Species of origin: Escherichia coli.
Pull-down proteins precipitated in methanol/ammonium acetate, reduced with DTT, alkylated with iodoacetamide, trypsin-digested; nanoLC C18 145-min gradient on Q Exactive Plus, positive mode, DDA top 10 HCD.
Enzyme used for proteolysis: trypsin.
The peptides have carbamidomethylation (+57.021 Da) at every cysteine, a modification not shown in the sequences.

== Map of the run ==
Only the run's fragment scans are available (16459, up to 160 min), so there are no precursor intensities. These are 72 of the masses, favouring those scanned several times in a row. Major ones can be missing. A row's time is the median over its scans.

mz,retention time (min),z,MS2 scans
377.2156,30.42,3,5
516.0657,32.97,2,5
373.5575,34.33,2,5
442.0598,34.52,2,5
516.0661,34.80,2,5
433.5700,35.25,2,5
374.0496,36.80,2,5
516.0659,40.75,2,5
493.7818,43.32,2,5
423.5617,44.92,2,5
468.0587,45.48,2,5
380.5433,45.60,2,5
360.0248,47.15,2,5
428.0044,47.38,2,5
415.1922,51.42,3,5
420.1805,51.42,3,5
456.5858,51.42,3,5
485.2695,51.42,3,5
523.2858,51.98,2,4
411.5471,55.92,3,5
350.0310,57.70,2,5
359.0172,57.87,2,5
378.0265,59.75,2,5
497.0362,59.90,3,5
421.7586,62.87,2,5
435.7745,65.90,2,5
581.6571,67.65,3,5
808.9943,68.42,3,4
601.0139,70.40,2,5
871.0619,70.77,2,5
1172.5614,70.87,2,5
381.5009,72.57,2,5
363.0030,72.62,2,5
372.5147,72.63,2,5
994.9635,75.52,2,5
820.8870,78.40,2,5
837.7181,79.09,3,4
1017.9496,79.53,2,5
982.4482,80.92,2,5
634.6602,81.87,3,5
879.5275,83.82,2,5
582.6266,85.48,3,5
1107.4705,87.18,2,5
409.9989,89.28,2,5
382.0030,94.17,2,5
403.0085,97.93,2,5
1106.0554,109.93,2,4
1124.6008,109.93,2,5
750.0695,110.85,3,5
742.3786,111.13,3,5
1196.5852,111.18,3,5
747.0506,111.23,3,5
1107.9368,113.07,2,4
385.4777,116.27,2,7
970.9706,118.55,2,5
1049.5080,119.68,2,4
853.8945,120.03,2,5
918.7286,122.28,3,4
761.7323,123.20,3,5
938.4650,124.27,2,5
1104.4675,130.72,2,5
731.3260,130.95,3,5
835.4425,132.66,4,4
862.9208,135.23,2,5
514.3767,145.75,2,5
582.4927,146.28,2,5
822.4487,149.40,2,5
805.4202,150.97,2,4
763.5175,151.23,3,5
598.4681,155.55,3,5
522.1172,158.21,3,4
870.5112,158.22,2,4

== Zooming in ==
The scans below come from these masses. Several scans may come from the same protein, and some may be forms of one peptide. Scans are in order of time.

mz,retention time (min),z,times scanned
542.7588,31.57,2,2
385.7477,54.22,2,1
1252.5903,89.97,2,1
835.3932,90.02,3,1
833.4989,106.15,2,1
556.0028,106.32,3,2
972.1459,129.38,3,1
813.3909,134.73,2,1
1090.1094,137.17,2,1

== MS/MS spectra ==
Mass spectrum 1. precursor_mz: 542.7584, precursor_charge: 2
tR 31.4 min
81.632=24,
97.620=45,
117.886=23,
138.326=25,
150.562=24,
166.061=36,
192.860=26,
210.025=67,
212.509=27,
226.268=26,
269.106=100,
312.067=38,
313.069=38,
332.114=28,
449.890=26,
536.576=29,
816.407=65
Match: MHPDQDTLK
Probability: 60%
Peak identities: 269.106 = b2, 816.407 = y7

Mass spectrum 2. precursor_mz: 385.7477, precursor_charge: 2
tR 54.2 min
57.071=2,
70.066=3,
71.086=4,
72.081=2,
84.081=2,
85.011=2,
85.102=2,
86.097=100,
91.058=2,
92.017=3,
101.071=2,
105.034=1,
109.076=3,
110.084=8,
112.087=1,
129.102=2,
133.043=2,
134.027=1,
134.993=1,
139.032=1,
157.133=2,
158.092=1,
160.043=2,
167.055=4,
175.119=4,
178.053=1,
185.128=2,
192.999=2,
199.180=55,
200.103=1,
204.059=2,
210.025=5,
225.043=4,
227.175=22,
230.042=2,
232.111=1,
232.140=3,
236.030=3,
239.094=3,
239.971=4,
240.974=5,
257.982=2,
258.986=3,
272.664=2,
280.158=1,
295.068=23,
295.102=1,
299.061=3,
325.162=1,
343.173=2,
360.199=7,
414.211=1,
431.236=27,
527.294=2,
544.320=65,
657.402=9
Match: LLLAQGR
Probability: 99%
Peak identities: 86.097 = immonium L/I, 101.071 = immonium Q, 112.087 = immonium R-NH3, 157.133 = internal LA-CO, 158.092 = y1-NH3, 175.119 = y1, 185.128 = internal LA, 199.180 = a2, 200.103 = internal AQ, 227.175 = b2, 232.140 = y2, 272.664 = y5++, 343.173 = y3-NH3, 360.199 = y3, 414.211 = y4-NH3, 431.236 = y4, 527.294 = y5-NH3, 544.320 = y5, 657.402 = y6

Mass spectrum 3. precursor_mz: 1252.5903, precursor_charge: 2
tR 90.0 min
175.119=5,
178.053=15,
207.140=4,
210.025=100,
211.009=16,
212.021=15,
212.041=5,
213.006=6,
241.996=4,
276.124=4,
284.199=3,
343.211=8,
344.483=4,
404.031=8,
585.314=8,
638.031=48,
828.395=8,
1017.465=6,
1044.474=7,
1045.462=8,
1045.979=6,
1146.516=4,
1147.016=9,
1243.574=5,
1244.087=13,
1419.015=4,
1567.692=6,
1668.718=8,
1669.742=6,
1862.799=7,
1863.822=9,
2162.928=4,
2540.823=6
Match: LVAMGGIGHTSCLYTDQDNQPAR
Probability: 99%
Peak identities: 175.119 = y1, 284.199 = b3, 343.211 = y3, 585.314 = y5, 828.395 = y7, 1017.465 = b19++, 1044.474 = y9, 1045.462 = y19++, 1146.516 = y21++, 1147.016 = y21++ 13C, 1243.574 = prec-H2O++, 1244.087 = prec-NH3++, 1567.692 = y13, 1668.718 = y14, 1862.799 = y16

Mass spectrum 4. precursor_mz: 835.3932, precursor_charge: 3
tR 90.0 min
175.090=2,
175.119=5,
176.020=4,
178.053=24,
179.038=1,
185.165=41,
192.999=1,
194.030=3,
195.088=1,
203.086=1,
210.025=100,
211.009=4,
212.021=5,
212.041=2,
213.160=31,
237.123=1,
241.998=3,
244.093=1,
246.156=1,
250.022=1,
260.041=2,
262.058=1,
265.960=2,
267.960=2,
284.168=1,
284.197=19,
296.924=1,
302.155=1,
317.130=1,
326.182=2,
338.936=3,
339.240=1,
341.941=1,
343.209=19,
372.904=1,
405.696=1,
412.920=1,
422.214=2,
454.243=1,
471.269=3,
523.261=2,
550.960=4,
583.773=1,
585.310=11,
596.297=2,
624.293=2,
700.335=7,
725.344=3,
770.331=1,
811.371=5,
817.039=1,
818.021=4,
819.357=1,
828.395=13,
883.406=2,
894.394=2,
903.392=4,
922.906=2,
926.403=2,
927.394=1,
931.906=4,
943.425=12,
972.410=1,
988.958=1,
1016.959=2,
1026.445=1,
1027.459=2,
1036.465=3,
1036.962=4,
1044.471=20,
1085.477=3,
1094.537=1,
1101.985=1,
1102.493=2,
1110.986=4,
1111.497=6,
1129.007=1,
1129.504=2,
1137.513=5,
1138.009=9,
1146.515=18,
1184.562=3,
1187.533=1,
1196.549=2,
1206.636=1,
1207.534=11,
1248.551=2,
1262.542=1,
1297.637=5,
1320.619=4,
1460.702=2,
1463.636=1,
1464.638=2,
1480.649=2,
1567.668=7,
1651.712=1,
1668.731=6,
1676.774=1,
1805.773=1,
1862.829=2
The same neutral mass as scan 3, in a different charge state and at about the same time. The peaks in common include that scan's y3, y5, y7, y9, y13, y14, y16 and y21++.
Match: LVAMGGIGHTSCLYTDQDNQPAR
Probability: 99%
Peak identities: 175.090 = internal AM-CO, 175.119 = y1, 185.165 = a2, 195.088 = internal GH, 203.086 = internal AM, 213.160 = b2, 244.093 = internal DQ, 246.156 = y2, 284.197 = b3, 302.155 = internal VAM, 317.130 = internal AMGG, 326.182 = y3-NH3, 343.209 = y3, 405.696 = y7-H2O++, 454.243 = b5-H2O, 471.269 = y4, 583.773 = b12-H2O++, 585.310 = y5, 700.335 = y6, 811.371 = y7-NH3, 828.395 = y7, 903.392 = y15++, 922.906 = y16-H2O++, 926.403 = y8-NH3, 931.906 = y16++, 943.425 = y8, 1016.959 = y18++, 1036.465 = y19-H2O++, 1036.962 = y19-NH3++, 1044.471 = y9, 1101.985 = y20-H2O++, 1102.493 = y20-H2O++ 13C, 1110.986 = y20++, 1111.497 = y20++ 13C, 1137.513 = y21-H2O++, 1138.009 = y21-NH3++, 1146.515 = y21++, 1184.562 = b12, 1187.533 = y22-NH3++, 1207.534 = y10, 1297.637 = b13, 1320.619 = y11, 1460.702 = b14, 1463.636 = y12-NH3, 1464.638 = y12-NH3 13C, 1480.649 = y12, 1567.668 = y13, 1651.712 = y14-NH3, 1668.731 = y14, 1676.774 = b16, 1805.773 = y15, 1862.829 = y16

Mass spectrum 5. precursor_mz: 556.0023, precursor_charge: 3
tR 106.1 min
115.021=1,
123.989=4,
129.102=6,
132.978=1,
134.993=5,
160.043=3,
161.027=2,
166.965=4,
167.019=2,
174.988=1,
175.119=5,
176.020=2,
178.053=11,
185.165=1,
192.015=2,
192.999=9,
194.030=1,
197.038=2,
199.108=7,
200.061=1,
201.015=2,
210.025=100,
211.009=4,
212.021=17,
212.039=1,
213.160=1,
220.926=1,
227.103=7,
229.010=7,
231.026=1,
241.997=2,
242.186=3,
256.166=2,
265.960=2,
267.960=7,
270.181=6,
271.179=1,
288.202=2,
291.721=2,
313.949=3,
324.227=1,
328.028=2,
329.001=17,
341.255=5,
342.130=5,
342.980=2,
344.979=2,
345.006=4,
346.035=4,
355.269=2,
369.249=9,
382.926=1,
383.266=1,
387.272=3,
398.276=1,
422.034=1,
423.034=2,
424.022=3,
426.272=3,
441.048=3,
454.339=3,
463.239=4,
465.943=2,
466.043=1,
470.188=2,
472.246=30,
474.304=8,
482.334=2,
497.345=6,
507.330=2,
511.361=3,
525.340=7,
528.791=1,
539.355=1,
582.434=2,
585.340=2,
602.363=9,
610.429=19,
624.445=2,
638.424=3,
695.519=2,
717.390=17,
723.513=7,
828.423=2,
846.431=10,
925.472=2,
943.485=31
Match: IKLVGVIPEDQSVLR
Probability: 99%
Peak identities: 175.119 = y1, 242.186 = b2, 256.166 = internal VGV, 270.181 = internal LVG, 271.179 = y2-NH3, 288.202 = y2, 341.255 = internal KLV, 342.130 = internal PED, 355.269 = b3, 369.249 = internal LVGV, 387.272 = y3, 398.276 = internal KLVG, 454.339 = b4, 463.239 = y8-H2O++, 470.188 = internal PEDQ, 472.246 = y8++, 474.304 = y4, 511.361 = b5, 528.791 = y9++, 582.434 = a6, 585.340 = y5-NH3, 602.363 = y5, 610.429 = b6, 695.519 = a7, 717.390 = y6, 723.513 = b7, 828.423 = y7-H2O, 846.431 = y7, 925.472 = y8-H2O, 943.485 = y8

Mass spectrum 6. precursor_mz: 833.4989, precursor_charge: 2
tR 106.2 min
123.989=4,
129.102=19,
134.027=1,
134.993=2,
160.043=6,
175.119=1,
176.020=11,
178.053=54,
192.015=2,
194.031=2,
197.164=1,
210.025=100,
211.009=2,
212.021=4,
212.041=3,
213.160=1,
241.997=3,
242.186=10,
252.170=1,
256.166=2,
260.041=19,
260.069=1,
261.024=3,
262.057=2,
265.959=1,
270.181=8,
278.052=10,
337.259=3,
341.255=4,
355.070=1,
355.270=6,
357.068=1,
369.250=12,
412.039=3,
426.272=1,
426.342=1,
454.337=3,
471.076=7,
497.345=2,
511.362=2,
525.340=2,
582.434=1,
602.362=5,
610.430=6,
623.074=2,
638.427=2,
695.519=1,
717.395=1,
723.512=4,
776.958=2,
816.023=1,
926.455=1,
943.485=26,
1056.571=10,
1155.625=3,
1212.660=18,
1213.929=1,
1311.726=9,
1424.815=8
Same neutral mass as scan 5, at another charge and at about the same time. The peaks in common include scan 5's b4, b5, b6, b7, y1, y5, y6 and y8.
Match: IKLVGVIPEDQSVLR
Probability: 99%
Peak identities: 175.119 = y1, 242.186 = b2, 256.166 = internal VGV, 270.181 = internal LVG, 337.259 = b3-H2O, 341.255 = internal KLV, 355.270 = b3, 369.250 = internal LVGV, 426.342 = a4, 454.337 = b4, 511.362 = b5, 582.434 = a6, 602.362 = y5, 610.430 = b6, 695.519 = a7, 717.395 = y6, 723.512 = b7, 776.958 = y14++, 926.455 = y8-NH3, 943.485 = y8, 1056.571 = y9, 1212.660 = y11, 1311.726 = y12, 1424.815 = y13

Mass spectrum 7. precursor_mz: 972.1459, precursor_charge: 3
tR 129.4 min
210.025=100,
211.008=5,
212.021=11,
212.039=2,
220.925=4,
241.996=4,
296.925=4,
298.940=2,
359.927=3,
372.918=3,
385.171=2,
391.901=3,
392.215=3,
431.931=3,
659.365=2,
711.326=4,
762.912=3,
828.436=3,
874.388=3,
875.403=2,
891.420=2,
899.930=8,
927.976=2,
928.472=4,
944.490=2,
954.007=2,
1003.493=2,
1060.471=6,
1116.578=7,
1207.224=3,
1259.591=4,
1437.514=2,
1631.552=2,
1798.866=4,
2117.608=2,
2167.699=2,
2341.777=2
Match: ATGDIATVHHLPPTLMAQWYFGDASSK
Probability: 90%
Peak identities: 392.215 = y4, 711.326 = y7, 762.912 = b15++, 828.436 = b16++, 874.388 = y8, 891.420 = y16-NH3++, 899.930 = y16++, 927.976 = b18++, 928.472 = b18++ 13C, 1003.493 = b10, 1060.471 = y9, 1116.578 = b11, 1259.591 = y11, 1798.866 = y16

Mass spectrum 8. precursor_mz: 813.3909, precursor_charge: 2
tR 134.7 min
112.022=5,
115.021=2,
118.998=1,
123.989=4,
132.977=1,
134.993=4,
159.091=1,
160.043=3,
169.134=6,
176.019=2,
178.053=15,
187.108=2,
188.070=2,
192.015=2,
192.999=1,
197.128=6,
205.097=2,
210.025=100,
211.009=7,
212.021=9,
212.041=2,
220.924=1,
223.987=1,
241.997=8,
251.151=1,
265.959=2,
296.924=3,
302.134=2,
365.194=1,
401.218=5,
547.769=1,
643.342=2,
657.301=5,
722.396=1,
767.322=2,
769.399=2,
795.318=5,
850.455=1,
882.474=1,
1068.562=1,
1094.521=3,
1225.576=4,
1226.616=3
Match: LHNPFLQDEMPVW
Probability: 90%
Peak identities: 159.091 = immonium W, 205.097 = y1, 251.151 = b2, 365.194 = b3, 401.218 = y3, 547.769 = b9++, 722.396 = b6, 850.455 = b7, 1094.521 = b9, 1225.576 = b10

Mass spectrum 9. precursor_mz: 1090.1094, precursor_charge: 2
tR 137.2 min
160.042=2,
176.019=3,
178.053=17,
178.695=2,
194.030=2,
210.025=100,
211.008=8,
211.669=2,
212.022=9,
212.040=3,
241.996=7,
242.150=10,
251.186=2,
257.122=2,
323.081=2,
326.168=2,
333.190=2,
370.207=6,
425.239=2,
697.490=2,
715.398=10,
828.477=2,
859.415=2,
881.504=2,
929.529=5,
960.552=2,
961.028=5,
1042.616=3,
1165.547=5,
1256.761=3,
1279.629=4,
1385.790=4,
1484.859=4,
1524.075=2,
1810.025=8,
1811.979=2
Match: LQQPDIVETLITLPETQLK
Probability: 90%
Peak identities: 242.150 = b2, 326.168 = internal PDI, 370.207 = b3, 425.239 = internal PDIV, 715.398 = y6, 828.477 = y7, 929.529 = y8, 961.028 = y17-NH3++, 1042.616 = y9, 1385.790 = y12, 1484.859 = y13, 1810.025 = y16

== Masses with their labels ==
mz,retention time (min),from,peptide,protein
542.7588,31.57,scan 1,MHPDQDTLK (uncertain),"ubiE, if the peptide is right"
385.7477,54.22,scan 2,LLLAQGR,sdaA
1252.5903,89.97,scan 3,LVAMGGIGHTSCLYTDQDNQPAR,adhE
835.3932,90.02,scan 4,LVAMGGIGHTSCLYTDQDNQPAR,adhE
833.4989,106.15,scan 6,IKLVGVIPEDQSVLR,minD
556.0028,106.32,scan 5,IKLVGVIPEDQSVLR,minD
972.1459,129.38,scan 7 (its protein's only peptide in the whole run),ATGDIATVHHLPPTLMAQWYFGDASSK,ompW (rests on one peptide)
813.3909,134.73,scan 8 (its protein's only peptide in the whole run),LHNPFLQDEMPVW,gloC (rests on one peptide)
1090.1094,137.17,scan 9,LQQPDIVETLITLPETQLK,gatA